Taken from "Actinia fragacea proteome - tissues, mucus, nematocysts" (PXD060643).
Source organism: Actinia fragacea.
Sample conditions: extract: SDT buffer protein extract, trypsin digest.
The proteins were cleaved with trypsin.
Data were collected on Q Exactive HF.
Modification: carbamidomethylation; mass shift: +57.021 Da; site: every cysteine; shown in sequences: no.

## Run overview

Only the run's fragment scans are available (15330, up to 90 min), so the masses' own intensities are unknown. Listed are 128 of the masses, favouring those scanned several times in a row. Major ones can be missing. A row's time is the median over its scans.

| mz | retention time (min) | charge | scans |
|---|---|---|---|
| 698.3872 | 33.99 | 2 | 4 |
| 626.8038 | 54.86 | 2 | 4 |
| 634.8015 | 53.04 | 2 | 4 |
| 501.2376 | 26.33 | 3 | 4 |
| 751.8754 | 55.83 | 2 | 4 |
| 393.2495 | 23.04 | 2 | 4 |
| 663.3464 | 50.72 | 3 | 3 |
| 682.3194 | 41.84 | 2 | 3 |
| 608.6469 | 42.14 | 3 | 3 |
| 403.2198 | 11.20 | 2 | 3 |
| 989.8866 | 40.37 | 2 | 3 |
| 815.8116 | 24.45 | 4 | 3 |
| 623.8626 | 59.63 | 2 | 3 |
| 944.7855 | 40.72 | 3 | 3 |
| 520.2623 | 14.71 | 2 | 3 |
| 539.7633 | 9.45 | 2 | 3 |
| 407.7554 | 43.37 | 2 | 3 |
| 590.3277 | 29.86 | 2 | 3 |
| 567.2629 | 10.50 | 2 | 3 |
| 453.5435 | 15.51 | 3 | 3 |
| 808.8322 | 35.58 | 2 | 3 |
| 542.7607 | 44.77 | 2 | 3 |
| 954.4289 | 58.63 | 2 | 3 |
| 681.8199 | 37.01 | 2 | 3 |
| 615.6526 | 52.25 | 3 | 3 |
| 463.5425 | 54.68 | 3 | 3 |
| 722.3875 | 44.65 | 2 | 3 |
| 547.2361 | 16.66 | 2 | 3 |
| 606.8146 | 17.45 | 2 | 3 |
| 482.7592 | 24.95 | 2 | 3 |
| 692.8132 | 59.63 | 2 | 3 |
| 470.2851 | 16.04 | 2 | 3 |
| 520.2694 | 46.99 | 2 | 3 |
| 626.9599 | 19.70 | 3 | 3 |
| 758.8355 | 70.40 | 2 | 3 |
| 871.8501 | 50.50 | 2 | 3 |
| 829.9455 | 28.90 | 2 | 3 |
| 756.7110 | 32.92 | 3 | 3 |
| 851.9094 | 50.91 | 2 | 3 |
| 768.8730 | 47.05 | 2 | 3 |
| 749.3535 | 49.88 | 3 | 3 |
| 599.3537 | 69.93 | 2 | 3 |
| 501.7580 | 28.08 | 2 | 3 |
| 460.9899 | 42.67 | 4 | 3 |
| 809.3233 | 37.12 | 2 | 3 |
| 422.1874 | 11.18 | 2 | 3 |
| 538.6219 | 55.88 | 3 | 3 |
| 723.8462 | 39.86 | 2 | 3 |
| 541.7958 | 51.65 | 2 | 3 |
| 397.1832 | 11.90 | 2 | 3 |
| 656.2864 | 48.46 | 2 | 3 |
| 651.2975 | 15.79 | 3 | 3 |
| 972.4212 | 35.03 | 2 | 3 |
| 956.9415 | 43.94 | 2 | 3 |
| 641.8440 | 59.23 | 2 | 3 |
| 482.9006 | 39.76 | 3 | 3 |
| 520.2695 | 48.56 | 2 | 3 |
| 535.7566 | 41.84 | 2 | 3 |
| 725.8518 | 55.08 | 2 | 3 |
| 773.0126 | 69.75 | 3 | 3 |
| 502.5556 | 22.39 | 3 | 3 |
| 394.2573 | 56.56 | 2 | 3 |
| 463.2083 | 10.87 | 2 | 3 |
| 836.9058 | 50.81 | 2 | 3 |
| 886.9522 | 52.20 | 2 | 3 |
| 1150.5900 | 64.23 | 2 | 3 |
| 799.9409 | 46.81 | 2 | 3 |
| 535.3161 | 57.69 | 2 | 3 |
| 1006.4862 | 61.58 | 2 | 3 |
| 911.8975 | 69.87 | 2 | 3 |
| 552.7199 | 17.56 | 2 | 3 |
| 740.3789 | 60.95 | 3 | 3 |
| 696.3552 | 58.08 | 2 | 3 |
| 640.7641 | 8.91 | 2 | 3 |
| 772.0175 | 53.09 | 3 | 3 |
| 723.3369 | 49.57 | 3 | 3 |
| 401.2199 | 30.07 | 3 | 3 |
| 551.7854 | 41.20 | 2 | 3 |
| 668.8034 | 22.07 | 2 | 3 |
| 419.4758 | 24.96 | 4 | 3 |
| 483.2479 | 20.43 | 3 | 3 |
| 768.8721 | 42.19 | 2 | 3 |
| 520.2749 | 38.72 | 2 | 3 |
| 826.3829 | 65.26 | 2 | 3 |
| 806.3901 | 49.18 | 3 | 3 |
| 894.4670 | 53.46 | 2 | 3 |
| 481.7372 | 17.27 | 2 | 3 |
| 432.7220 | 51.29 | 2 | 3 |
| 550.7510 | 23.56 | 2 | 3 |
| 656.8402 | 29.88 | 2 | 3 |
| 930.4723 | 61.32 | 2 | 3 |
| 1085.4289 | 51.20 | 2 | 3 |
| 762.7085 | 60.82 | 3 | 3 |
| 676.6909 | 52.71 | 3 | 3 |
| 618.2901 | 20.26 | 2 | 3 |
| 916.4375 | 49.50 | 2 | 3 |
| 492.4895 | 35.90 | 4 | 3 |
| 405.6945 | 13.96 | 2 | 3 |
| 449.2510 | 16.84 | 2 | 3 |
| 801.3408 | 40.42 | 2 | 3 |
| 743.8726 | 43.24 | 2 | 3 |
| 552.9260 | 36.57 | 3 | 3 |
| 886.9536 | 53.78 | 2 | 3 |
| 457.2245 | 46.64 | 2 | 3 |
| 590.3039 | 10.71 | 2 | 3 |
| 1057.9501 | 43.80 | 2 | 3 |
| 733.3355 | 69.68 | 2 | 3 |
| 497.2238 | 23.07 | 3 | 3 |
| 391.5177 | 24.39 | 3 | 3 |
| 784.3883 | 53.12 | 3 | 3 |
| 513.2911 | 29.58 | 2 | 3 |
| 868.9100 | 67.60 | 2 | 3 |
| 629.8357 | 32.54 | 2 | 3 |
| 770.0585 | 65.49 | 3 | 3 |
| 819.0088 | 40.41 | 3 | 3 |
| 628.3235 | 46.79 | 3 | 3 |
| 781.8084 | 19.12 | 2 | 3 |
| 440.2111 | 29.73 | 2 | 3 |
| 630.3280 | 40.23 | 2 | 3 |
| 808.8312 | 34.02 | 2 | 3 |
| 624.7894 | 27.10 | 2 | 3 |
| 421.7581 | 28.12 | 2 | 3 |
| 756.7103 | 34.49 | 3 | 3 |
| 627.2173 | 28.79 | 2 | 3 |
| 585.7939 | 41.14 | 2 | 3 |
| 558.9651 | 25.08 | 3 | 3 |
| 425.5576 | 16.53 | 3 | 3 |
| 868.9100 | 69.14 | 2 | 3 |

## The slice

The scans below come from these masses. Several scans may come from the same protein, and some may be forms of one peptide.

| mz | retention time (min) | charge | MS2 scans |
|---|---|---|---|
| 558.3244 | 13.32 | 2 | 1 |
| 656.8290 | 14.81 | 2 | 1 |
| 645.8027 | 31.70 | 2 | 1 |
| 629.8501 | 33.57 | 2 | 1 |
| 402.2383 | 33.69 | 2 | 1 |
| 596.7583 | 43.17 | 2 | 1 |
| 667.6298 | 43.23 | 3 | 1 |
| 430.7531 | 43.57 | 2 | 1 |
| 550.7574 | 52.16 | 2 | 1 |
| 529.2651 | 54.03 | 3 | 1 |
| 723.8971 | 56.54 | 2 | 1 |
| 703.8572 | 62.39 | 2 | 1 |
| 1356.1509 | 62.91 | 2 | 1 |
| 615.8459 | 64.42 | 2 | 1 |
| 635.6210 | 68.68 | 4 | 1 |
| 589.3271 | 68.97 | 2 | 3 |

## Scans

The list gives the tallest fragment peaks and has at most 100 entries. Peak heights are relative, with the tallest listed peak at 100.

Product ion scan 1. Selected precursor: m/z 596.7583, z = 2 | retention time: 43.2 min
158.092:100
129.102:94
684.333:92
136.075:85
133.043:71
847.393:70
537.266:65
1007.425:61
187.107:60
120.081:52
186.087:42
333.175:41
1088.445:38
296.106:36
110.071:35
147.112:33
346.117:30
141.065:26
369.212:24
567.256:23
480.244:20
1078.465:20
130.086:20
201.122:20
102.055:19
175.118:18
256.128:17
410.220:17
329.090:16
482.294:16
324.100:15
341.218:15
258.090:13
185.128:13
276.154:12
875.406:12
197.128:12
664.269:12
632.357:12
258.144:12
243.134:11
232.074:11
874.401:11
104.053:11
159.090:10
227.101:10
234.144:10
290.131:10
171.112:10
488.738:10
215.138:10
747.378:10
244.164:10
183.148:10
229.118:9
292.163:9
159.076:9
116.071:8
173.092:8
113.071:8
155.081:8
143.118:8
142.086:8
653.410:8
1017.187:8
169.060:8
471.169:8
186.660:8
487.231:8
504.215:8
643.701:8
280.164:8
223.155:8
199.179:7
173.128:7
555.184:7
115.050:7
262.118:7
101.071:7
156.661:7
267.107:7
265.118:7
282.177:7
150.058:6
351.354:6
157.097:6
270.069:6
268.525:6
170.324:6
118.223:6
Best candidate: NACYFGFGEK
Confidence: high, 99%
Close rivals: none
Protein: Uncharacterized protein LOC116290231 (LOC116290231, A0A6P8HK77, Actinia tenebrosa)
Labelled peaks:
  102.06 E immonium
  120.08 F immonium
  129.10 y1-H2O
  130.09 y1-NH3
  133.04 C(cam) immonium
  136.08 Y immonium
  147.11 y1
  158.09 a2
  169.06 b2-NH3
  186.09 b2
  232.07 internal AC
  258.14 y2-H2O
  262.12 internal GFG
  276.15 y2
  296.11 internal CY-CO
  324.10 internal CY
  329.09 b3-NH3
  333.18 y3
  346.12 b3
  471.17 internal CYF
  480.24 y4
  504.22 y8 2+
  537.27 y5
  684.33 y6
  847.39 y7
  1007.43 y8
  1078.47 y9

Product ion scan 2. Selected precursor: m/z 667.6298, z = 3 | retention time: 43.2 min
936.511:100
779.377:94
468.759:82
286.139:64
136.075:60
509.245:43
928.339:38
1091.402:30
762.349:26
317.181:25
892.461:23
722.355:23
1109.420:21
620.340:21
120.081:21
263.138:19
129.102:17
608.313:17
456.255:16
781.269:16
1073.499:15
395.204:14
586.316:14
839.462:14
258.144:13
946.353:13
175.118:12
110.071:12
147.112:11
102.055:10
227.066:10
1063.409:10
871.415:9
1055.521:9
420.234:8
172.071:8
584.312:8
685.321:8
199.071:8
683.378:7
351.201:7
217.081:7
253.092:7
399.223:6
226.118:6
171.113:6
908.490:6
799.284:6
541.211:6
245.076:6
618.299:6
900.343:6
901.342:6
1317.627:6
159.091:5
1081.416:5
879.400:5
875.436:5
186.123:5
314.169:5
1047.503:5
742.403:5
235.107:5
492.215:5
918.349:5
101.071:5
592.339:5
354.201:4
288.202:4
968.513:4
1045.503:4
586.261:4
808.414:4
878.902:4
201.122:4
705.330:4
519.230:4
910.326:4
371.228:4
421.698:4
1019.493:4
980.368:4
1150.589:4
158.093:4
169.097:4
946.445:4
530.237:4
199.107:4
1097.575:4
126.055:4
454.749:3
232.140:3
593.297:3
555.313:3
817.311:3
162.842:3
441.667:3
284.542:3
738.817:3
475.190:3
Best candidate: EDGSGTHDFYIGNVNYGR
Confidence: high, 99%
Close rivals: none
Protein: Uncharacterized protein LOC116290231 (LOC116290231, A0A6P8HK77, Actinia tenebrosa)
Labelled peaks:
  102.06 a1
  110.07 H immonium
  120.08 F immonium
  136.08 Y immonium
  158.09 y1-NH3
  171.11 internal IG
  172.07 internal GN
  175.12 y1
  217.08 a2
  227.07 b2-H2O
  232.14 y2
  245.08 b2
  253.09 internal HD
  395.20 y3
  492.22 y4-NH3
  509.25 y4
  608.31 y5
  705.33 y6-NH3
  722.36 y6
  762.35 y7-NH3
  779.38 y7
  781.27 b8-H2O
  799.28 b8
  875.44 y8-NH3
  878.90 y16 2+
  879.40 y16 2+ 13C
  892.46 y8
  928.34 b9-H2O
  946.35 b9
  1055.52 y9
  1081.42 a10
  1091.40 b10-H2O
  1109.42 b10
  1317.63 y11

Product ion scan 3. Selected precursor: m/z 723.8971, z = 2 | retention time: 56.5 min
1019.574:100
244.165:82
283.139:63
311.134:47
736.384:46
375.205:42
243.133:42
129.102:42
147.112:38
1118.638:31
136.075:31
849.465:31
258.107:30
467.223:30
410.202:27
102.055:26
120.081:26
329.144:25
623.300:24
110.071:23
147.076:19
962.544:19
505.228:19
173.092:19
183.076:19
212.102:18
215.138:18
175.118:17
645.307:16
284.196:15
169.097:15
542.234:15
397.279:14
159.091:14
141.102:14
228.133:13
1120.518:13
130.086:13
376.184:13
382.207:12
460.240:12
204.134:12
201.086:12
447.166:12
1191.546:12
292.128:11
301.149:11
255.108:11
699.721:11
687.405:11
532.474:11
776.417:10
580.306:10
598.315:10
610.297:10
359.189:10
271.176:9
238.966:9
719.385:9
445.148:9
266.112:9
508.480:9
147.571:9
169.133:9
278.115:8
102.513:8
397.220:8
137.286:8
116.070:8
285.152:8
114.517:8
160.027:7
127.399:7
Best candidate: EAGAVGLILYTDPK
Confidence: high, 99%
Close rivals: none
Protein: Aminopeptidase NAALADL1 (LOC116299362, A0A6P8I5P1, Actinia tenebrosa)
Labelled peaks:
  102.06 a1
  129.10 y1-H2O
  130.09 y1-NH3
  136.08 Y immonium
  147.11 y1
  173.09 a2
  183.08 b2-H2O
  201.09 b2
  228.13 internal GAV
  244.17 y2
  258.11 b3
  284.20 internal GLI
  285.15 internal GAVG
  301.15 a4
  311.13 b4-H2O
  329.14 b4
  359.19 y3
  397.28 internal GLIL
  410.20 b5-H2O
  460.24 y4
  467.22 b6-H2O
  580.31 b7-H2O
  598.32 b7
  623.30 y5
  736.38 y6
  849.47 y7
  962.54 y8
  1019.57 y9
  1118.64 y10

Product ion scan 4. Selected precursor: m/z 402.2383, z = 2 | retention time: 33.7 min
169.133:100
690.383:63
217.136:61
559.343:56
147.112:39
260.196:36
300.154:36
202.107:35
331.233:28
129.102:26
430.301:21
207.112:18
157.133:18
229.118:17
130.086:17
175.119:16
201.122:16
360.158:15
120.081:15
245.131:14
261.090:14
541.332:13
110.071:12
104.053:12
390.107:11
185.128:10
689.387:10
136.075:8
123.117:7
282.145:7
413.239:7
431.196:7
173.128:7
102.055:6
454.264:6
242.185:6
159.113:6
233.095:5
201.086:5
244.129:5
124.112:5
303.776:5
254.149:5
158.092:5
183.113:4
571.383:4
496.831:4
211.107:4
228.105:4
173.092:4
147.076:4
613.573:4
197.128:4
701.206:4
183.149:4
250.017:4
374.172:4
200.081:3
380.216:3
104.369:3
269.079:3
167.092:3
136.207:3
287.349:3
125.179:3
Best candidate: LMEVALK
Confidence: high, 99%
Close rivals: none
Protein: Uncharacterized protein LOC116290231 (LOC116290231, A0A6P8HK77, Actinia tenebrosa)
Labelled peaks:
  102.06 E immonium
  104.05 M immonium
  129.10 y1-H2O
  130.09 y1-NH3
  147.11 y1
  157.13 internal AL-CO
  185.13 internal AL
  201.12 internal EV-CO
  211.11 internal EV-H2O
  217.14 a2
  229.12 internal EV
  233.10 internal ME-CO
  242.19 y2-H2O
  245.13 b2
  260.20 y2
  261.09 internal ME
  282.15 internal EVA-H2O
  300.15 internal EVA
  331.23 y3
  360.16 internal MEV
  374.17 b3
  413.24 internal EVAL
  430.30 y4
  431.20 internal MEVA
  541.33 y5-H2O
  559.34 y5
  690.38 y6

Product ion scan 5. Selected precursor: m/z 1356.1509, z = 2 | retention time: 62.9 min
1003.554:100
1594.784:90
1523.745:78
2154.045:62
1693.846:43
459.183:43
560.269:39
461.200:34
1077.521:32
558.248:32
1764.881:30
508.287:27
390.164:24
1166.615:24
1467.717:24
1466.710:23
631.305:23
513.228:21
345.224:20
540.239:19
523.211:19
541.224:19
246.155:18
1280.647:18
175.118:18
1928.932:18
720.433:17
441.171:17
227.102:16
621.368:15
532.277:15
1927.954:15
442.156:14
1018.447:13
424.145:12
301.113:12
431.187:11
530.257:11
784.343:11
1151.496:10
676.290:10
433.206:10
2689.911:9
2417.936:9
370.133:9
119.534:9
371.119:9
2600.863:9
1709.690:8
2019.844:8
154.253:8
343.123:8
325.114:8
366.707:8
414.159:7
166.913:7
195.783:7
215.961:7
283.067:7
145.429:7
Best candidate: ASN[Deamidated]GQVPEYAVAGGENYPGEVLYVAR
Confidence: fairly high, 95%
Close rivals: none
Protein: Natterin-4-like (LOC116306141, A0A6P8IY19, Actinia tenebrosa)
Labelled peaks:
  175.12 y1
  227.10 internal PE
  246.16 y2
  301.11 internal N[Deamidated]GQ
  345.22 y3
  390.16 internal PEY
  431.19 a5
  441.17 b5-H2O
  442.16 b5-NH3
  459.18 b5
  461.20 internal PEYA
  508.29 y4
  530.26 a6
  540.24 b6-H2O
  541.22 b6-NH3
  558.25 b6
  560.27 internal PEYAV
  621.37 y5
  631.31 internal PEYAVA
  720.43 y6
  784.34 b8
  1003.55 y9
  1018.45 b10
  1077.52 y20 2+
  1166.62 y10
  1280.65 y11
  1466.71 y13
  1467.72 y13 13C
  1523.75 y14
  1594.78 y15
  1693.85 y16
  1764.88 y17
  1927.95 y18
  2154.05 y20

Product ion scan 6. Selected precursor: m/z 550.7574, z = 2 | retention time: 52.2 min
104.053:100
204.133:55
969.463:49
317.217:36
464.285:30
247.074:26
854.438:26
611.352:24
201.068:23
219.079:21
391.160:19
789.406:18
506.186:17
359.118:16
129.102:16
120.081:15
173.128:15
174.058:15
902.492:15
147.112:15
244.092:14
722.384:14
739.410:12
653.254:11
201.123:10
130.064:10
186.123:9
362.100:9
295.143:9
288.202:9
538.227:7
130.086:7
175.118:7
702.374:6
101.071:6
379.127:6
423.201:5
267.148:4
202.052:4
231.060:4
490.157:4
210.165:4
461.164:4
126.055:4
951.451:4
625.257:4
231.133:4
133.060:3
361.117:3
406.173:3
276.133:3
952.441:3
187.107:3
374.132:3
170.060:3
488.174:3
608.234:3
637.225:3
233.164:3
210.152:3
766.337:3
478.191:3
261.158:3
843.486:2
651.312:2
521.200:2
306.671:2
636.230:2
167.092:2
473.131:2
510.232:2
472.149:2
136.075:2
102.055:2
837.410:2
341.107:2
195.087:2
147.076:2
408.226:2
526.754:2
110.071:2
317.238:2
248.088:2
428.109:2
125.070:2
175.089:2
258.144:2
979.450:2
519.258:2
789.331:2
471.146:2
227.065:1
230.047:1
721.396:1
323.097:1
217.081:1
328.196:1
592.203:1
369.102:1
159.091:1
Best candidate: MDDQFFLGK
Confidence: high, 99%
Close rivals: none
Protein: Uncharacterized protein LOC116290231 (LOC116290231, A0A6P8HK77, Actinia tenebrosa)
Labelled peaks:
  101.07 Q immonium
  104.05 M immonium
  120.08 F immonium
  129.10 y1-H2O
  130.09 y1-NH3
  147.11 y1
  186.12 y2-H2O
  187.11 y2-NH3
  204.13 y2
  219.08 a2
  231.06 internal DD
  233.16 internal FL-CO
  244.09 internal DQ
  247.07 b2
  261.16 internal FL
  267.15 internal FF-CO
  276.13 internal QF
  295.14 internal FF
  317.22 y3
  359.12 internal DDQ
  362.10 b3
  391.16 internal DQF
  408.23 internal FFL
  423.20 internal QFF
  464.29 y4
  472.15 b4-H2O
  473.13 b4-NH3
  490.16 b4
  506.19 internal DDQF
  538.23 internal DQFF
  611.35 y5
  637.23 b5
  722.38 y6-NH3
  739.41 y6
  837.41 y7-NH3
  854.44 y7
  951.45 y8-H2O
  952.44 y8-NH3
  969.46 y8

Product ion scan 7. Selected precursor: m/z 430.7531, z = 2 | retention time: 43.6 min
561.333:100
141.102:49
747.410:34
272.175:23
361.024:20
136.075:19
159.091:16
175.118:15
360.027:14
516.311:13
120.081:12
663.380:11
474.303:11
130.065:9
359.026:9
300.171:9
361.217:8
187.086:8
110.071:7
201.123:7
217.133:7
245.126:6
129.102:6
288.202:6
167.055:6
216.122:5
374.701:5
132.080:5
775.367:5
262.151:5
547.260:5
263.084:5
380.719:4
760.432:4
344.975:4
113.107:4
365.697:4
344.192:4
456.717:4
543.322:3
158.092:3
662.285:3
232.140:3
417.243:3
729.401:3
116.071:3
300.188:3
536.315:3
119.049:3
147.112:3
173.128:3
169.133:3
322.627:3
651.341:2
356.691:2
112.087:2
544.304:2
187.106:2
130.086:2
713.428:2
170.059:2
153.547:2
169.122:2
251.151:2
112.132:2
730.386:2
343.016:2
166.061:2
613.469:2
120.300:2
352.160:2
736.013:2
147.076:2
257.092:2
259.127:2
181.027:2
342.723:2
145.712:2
Best candidate: IWSLVSR
Confidence: high, 99%
Close rivals: none
Protein: Uncharacterized protein LOC116287747 (LOC116287747, A0A6P8H1M2, Actinia tenebrosa)
Labelled peaks:
  112.09 R-NH3 immonium
  158.09 y1-NH3
  159.09 W immonium
  173.13 internal SL-CO
  175.12 y1
  187.11 internal VS
  201.12 internal SL
  245.13 y2-NH3
  262.15 y2
  272.18 a2
  300.17 b2
  300.19 internal SLV
  344.19 y3-NH3
  361.22 y3
  365.70 y6-NH3 2+
  474.30 y4
  543.32 y5-H2O
  544.30 y5-NH3
  561.33 y5
  729.40 y6-H2O
  730.39 y6-NH3
  747.41 y6

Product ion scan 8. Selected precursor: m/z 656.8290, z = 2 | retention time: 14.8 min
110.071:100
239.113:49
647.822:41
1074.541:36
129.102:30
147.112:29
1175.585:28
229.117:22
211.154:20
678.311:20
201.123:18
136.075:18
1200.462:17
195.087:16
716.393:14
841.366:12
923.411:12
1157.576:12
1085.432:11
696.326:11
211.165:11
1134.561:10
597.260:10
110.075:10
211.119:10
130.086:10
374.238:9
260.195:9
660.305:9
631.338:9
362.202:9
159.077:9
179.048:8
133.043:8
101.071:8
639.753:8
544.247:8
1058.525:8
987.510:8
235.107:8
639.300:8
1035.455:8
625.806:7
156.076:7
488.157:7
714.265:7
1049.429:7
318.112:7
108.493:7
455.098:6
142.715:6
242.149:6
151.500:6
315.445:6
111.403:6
Best candidate: HTSAEAVQDNLK
Confidence: high, 99%
Close rivals: none
Protein: peptidylprolyl isomerase (LOC116293357, A0A6P8HVF2, Actinia tenebrosa)
Labelled peaks:
  101.07 Q immonium
  110.07 H immonium
  129.10 y1-H2O
  130.09 y1-NH3
  147.11 y1
  159.08 internal SA
  211.12 a2
  239.11 b2
  260.20 y2
  374.24 y3
  597.26 b6
  647.82 parent-H2O 2+
  678.31 b7-H2O
  696.33 b7
  716.39 y6
  987.51 y9
  1035.46 b10-H2O
  1074.54 y10
  1157.58 y11-H2O
  1175.59 y11

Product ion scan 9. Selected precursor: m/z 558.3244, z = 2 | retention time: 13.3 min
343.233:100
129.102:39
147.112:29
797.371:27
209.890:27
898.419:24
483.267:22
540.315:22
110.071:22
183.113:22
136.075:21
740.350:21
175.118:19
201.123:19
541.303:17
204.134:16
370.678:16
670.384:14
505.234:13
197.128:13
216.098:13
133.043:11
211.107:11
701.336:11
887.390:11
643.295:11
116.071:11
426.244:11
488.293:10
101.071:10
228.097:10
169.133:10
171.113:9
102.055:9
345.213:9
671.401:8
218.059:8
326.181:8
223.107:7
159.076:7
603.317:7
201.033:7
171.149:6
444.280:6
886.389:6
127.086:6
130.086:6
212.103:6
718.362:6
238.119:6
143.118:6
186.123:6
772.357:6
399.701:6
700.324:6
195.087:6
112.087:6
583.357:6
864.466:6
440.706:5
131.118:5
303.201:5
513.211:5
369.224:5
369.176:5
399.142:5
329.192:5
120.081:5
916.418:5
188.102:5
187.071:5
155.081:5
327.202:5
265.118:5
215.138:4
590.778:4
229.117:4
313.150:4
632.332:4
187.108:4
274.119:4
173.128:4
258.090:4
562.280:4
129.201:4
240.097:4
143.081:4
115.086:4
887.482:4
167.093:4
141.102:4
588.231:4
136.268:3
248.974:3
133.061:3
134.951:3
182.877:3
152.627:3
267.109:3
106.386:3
Best candidate: no confident match

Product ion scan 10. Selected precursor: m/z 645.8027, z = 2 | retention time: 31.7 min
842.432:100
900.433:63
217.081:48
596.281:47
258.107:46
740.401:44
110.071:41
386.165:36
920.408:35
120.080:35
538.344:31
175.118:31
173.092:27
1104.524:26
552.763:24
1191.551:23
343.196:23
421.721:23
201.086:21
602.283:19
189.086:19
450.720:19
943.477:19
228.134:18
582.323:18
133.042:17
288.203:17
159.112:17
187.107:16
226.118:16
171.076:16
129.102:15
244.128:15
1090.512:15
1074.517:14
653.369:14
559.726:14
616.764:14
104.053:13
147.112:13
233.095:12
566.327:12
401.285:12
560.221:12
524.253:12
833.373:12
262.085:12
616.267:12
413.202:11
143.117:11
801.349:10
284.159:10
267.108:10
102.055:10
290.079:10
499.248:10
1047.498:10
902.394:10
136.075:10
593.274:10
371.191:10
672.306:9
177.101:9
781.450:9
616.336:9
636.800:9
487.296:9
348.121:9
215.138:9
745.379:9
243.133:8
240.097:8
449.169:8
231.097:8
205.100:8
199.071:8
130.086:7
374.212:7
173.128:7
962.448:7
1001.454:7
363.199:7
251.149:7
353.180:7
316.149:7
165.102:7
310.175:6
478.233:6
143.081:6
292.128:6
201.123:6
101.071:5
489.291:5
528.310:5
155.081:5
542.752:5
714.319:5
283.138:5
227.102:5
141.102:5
Best candidate: SEMTPEELAQR
Confidence: high, 99%
Close rivals: none
Protein: Small nuclear ribonucleoprotein Sm D2 (LOC116288406, A0A6P8H6S3, Actinia tenebrosa)
Labelled peaks:
  101.07 Q immonium
  102.06 E immonium
  104.05 M immonium
  175.12 y1
  189.09 a2
  199.07 b2-H2O
  217.08 b2
  348.12 b3
  374.21 y3
  413.20 y7-NH3 2+
  421.72 y7 2+
  449.17 b4
  487.30 y4
  593.27 y10-H2O 2+
  602.28 y10 2+
  616.34 y5
  636.80 parent-H2O 2+
  745.38 y6
  842.43 y7
  943.48 y8
  1074.52 y9

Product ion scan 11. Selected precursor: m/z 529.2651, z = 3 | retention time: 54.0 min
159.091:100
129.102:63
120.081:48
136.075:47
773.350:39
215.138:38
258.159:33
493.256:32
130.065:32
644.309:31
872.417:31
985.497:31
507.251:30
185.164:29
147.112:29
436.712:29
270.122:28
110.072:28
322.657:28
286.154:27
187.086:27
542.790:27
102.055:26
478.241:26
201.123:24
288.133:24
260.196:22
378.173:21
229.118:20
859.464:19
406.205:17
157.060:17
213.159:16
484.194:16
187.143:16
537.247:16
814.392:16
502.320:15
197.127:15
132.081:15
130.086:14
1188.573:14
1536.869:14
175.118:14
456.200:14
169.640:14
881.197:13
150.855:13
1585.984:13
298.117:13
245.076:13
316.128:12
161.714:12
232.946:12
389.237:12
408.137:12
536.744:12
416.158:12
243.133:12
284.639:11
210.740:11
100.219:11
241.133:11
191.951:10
Best candidate: EWWVLVEHTSSGR
Confidence: high, 99%
Close rivals: none
Protein: Natterin-4-like (LOC116306141, A0A6P8IY19, Actinia tenebrosa)
Labelled peaks:
  102.06 a1
  110.07 H immonium
  159.09 W immonium
  175.12 y1
  288.13 a2
  298.12 b2-H2O
  316.13 b2
  322.66 y6 2+
  378.17 y7-H2O 2+
  406.21 y4
  436.71 y8 2+
  484.19 b3-H2O
  493.26 y9 2+
  507.25 y5
  542.79 y10 2+
  644.31 y6
  773.35 y7
  872.42 y8
  985.50 y9

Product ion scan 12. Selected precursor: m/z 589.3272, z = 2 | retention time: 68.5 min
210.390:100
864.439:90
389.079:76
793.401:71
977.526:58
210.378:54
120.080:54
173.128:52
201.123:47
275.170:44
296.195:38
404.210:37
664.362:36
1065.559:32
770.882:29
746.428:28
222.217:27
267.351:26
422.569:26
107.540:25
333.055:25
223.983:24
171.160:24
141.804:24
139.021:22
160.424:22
Best candidate: unknown

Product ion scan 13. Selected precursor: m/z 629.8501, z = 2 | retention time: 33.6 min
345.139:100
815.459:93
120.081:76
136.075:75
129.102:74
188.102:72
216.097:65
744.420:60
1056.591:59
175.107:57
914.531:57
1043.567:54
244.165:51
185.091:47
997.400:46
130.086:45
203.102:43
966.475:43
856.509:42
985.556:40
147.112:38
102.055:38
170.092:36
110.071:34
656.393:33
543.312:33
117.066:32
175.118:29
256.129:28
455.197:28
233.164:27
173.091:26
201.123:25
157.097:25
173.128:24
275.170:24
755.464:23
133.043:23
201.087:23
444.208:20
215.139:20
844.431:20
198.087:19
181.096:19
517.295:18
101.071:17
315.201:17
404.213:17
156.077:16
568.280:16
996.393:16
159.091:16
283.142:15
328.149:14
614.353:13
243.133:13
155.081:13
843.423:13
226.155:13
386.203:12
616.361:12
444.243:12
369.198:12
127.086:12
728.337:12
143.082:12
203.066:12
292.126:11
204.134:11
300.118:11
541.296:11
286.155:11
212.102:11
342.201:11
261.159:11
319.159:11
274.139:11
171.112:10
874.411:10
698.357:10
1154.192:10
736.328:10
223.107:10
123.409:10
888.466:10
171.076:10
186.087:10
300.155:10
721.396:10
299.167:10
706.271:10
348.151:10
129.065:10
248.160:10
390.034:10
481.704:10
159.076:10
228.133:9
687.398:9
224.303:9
Best candidate: TTAETVIVEAPK
Confidence: high, 99%
Close rivals: none
Protein: 60 kDa heat shock protein, mitochondrial-like (LOC116296731, A0A6P8HZE9, Actinia tenebrosa)
Labelled peaks:
  102.06 E immonium
  129.10 y1-H2O
  130.09 y1-NH3
  147.11 y1
  175.11 a2
  185.09 b2-H2O
  203.10 b2
  226.16 y2-H2O
  244.17 y2
  256.13 b3-H2O
  274.14 b3
  300.16 internal VEA
  315.20 y3
  342.20 internal IVE
  444.24 y4
  543.31 y5
  656.39 y6
  755.46 y7
  856.51 y8
  985.56 y9
  1056.59 y10

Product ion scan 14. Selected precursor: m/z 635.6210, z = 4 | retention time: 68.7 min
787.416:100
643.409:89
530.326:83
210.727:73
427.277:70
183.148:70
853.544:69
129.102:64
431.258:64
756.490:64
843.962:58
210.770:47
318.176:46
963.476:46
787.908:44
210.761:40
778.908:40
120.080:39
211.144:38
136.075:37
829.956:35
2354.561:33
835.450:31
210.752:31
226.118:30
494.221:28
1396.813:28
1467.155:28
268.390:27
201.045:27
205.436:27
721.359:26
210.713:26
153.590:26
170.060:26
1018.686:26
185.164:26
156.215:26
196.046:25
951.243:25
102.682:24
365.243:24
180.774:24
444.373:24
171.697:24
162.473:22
Best candidate: NELHNLLEKPQLSGIPILVLGNK
Confidence: fairly high, 90%
Close rivals: none
Protein: ADP-ribosylation factor-like protein 8B-A (LOC116301416, A0A6P8IHM7, Actinia tenebrosa)
Labelled peaks:
  129.10 y1-H2O
  183.15 internal IP-CO
  211.14 internal IP
  226.12 internal PQ
  318.18 y3
  427.28 y8 2+
  431.26 y4
  530.33 y5
  643.41 y6
  721.36 b6
  756.49 y7
  778.91 b14-NH3 2+
  787.42 b14 2+
  835.45 b15-NH3 2+
  843.96 b15 2+
  853.54 y8
  963.48 b8

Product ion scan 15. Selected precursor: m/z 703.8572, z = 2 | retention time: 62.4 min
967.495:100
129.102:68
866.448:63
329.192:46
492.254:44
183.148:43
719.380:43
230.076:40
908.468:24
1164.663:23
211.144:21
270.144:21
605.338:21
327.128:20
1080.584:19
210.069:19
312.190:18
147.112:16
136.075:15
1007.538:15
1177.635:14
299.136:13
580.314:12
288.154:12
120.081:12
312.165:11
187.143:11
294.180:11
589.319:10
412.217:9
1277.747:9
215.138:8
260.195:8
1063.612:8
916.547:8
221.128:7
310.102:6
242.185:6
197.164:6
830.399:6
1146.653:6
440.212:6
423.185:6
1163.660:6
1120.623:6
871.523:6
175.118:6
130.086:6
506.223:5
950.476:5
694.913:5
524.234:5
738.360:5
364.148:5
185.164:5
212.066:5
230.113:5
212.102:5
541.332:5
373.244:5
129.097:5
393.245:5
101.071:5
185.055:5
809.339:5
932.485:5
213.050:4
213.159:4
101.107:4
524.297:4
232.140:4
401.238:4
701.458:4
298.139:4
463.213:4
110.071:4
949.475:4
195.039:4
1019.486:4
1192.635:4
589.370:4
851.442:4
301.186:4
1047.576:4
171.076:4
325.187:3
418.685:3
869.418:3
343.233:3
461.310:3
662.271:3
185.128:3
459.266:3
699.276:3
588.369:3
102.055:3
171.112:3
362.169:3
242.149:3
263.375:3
Best candidate: DNPLTFNIYPGR
Confidence: high, 99%
Close rivals: none
Protein: Uncharacterized protein LOC116290231 (LOC116290231, A0A6P8HK77, Actinia tenebrosa)
Labelled peaks:
  120.08 F immonium
  136.08 Y immonium
  175.12 y1
  183.15 internal PL-CO
  187.14 internal LT-CO
  211.14 internal PL
  212.07 b2-H2O
  212.10 internal NP
  213.05 b2-NH3
  215.14 internal LT
  230.08 b2
  232.14 y2
  294.18 internal PLT-H2O
  299.14 a3
  310.10 b3-NH3
  312.17 y3-NH3
  312.19 internal PLT
  325.19 internal NPL
  327.13 b3
  329.19 y3
  412.22 a4
  423.19 b4-NH3
  440.21 b4
  492.25 y4
  524.23 b5-NH3
  580.31 y10-H2O 2+
  589.32 y10 2+
  605.34 y5
  719.38 y6
  866.45 y7
  950.48 y8-NH3
  967.50 y8
  1080.58 y9
  1177.64 y10
Further peaks fit a co-eluting peptide: STVIVGLTDEFVK/2 at m/z 704.39, with y1 147.11, b3 288.15, y3 393.25, b4 401.24, y6 738.36, y7 851.44, y8 908.47, y9 1007.54, y10 1120.62

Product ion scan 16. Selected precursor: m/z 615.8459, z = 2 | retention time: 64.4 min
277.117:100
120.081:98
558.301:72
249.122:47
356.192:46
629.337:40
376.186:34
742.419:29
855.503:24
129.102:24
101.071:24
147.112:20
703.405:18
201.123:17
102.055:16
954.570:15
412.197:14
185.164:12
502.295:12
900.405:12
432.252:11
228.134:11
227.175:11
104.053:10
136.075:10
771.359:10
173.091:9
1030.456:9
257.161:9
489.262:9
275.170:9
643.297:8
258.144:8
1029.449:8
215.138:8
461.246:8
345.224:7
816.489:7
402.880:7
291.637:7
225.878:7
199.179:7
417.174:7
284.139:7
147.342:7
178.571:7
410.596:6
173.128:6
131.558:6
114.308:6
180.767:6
Best candidate: FEVLIAPWQK
Confidence: high, 99%
Close rivals: none
Protein: Cathepsin L-like (LOC116308980, A0A6P8JGH4, Actinia tenebrosa)
Labelled peaks:
  101.07 Q immonium
  102.06 E immonium
  120.08 F immonium
  129.10 y1-H2O
  147.11 y1
  199.18 internal LI-CO
  227.18 internal LI
  249.12 a2
  257.16 y2-H2O
  258.14 y2-NH3
  275.17 y2
  277.12 b2
  284.14 internal PW
  376.19 b3
  412.20 internal PWQ
  461.25 y3
  489.26 b4
  558.30 y4
  629.34 y5
  742.42 y6
  855.50 y7
  954.57 y8
Further peaks fit a co-eluting peptide: ERDELQEELSAISGLR/3 at m/z 615.65, with y3 345.22, y4 432.25, b5 643.30, y7 703.41, b6 771.36, y8 816.49, b7 900.41, b8 1029.45

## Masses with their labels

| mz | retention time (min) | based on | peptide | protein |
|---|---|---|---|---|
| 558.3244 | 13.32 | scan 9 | unlabelled | - |
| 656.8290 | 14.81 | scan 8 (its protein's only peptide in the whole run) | HTSAEAVQDNLK | peptidylprolyl isomerase (A0A6P8HVF2) (rests on one peptide) |
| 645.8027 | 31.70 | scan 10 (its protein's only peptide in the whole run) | SEMTPEELAQR | Small nuclear ribonucleoprotein Sm D2 (A0A6P8H6S3) (rests on one peptide) |
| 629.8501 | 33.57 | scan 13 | TTAETVIVEAPK | 60 kDa heat shock protein, mitochondrial-like (A0A6P8HZE9) |
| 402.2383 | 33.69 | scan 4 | LMEVALK | Uncharacterized protein LOC116290231 (A0A6P8HK77) |
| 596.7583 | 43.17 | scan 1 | NACYFGFGEK | Uncharacterized protein LOC116290231 (A0A6P8HK77) |
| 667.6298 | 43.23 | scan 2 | EDGSGTHDFYIGNVNYGR | Uncharacterized protein LOC116290231 (A0A6P8HK77) |
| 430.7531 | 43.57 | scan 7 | IWSLVSR | Uncharacterized protein LOC116287747 (A0A6P8H1M2) |
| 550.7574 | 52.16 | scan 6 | MDDQFFLGK | Uncharacterized protein LOC116290231 (A0A6P8HK77) |
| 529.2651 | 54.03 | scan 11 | EWWVLVEHTSSGR | Natterin-4-like (A0A6P8IY19) |
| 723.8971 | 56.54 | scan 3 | EAGAVGLILYTDPK | Aminopeptidase NAALADL1 (A0A6P8I5P1) |
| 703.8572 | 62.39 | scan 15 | DNPLTFNIYPGR | Uncharacterized protein LOC116290231 (A0A6P8HK77) |
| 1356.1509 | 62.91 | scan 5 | ASN[Deamidated]GQVPEYAVAGGENYPGEVLYVAR | Natterin-4-like (A0A6P8IY19) |
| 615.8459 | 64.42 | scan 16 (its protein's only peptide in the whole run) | FEVLIAPWQK | Cathepsin L-like (A0A6P8JGH4) (rests on one peptide) |
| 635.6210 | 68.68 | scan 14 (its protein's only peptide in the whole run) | NELHNLLEKPQLSGIPILVLGNK | ADP-ribosylation factor-like protein 8B-A (A0A6P8IHM7) (rests on one peptide) |
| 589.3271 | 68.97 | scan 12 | unlabelled | - |

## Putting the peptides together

- Scans 1, 2, 4, 6 and 15: 5 peptides of Uncharacterized protein LOC116290231 (LOC116290231, A0A6P8HK77, Actinia tenebrosa). These scans cover residues 155-164, 329-335, 422-439, 722-730 and 817-828 of its 960 residues.
- Scans 5 and 11: 2 peptides of Natterin-4-like (LOC116306141, A0A6P8IY19, Actinia tenebrosa). These scans cover residues 32-57 and 164-176 of its 204 residues.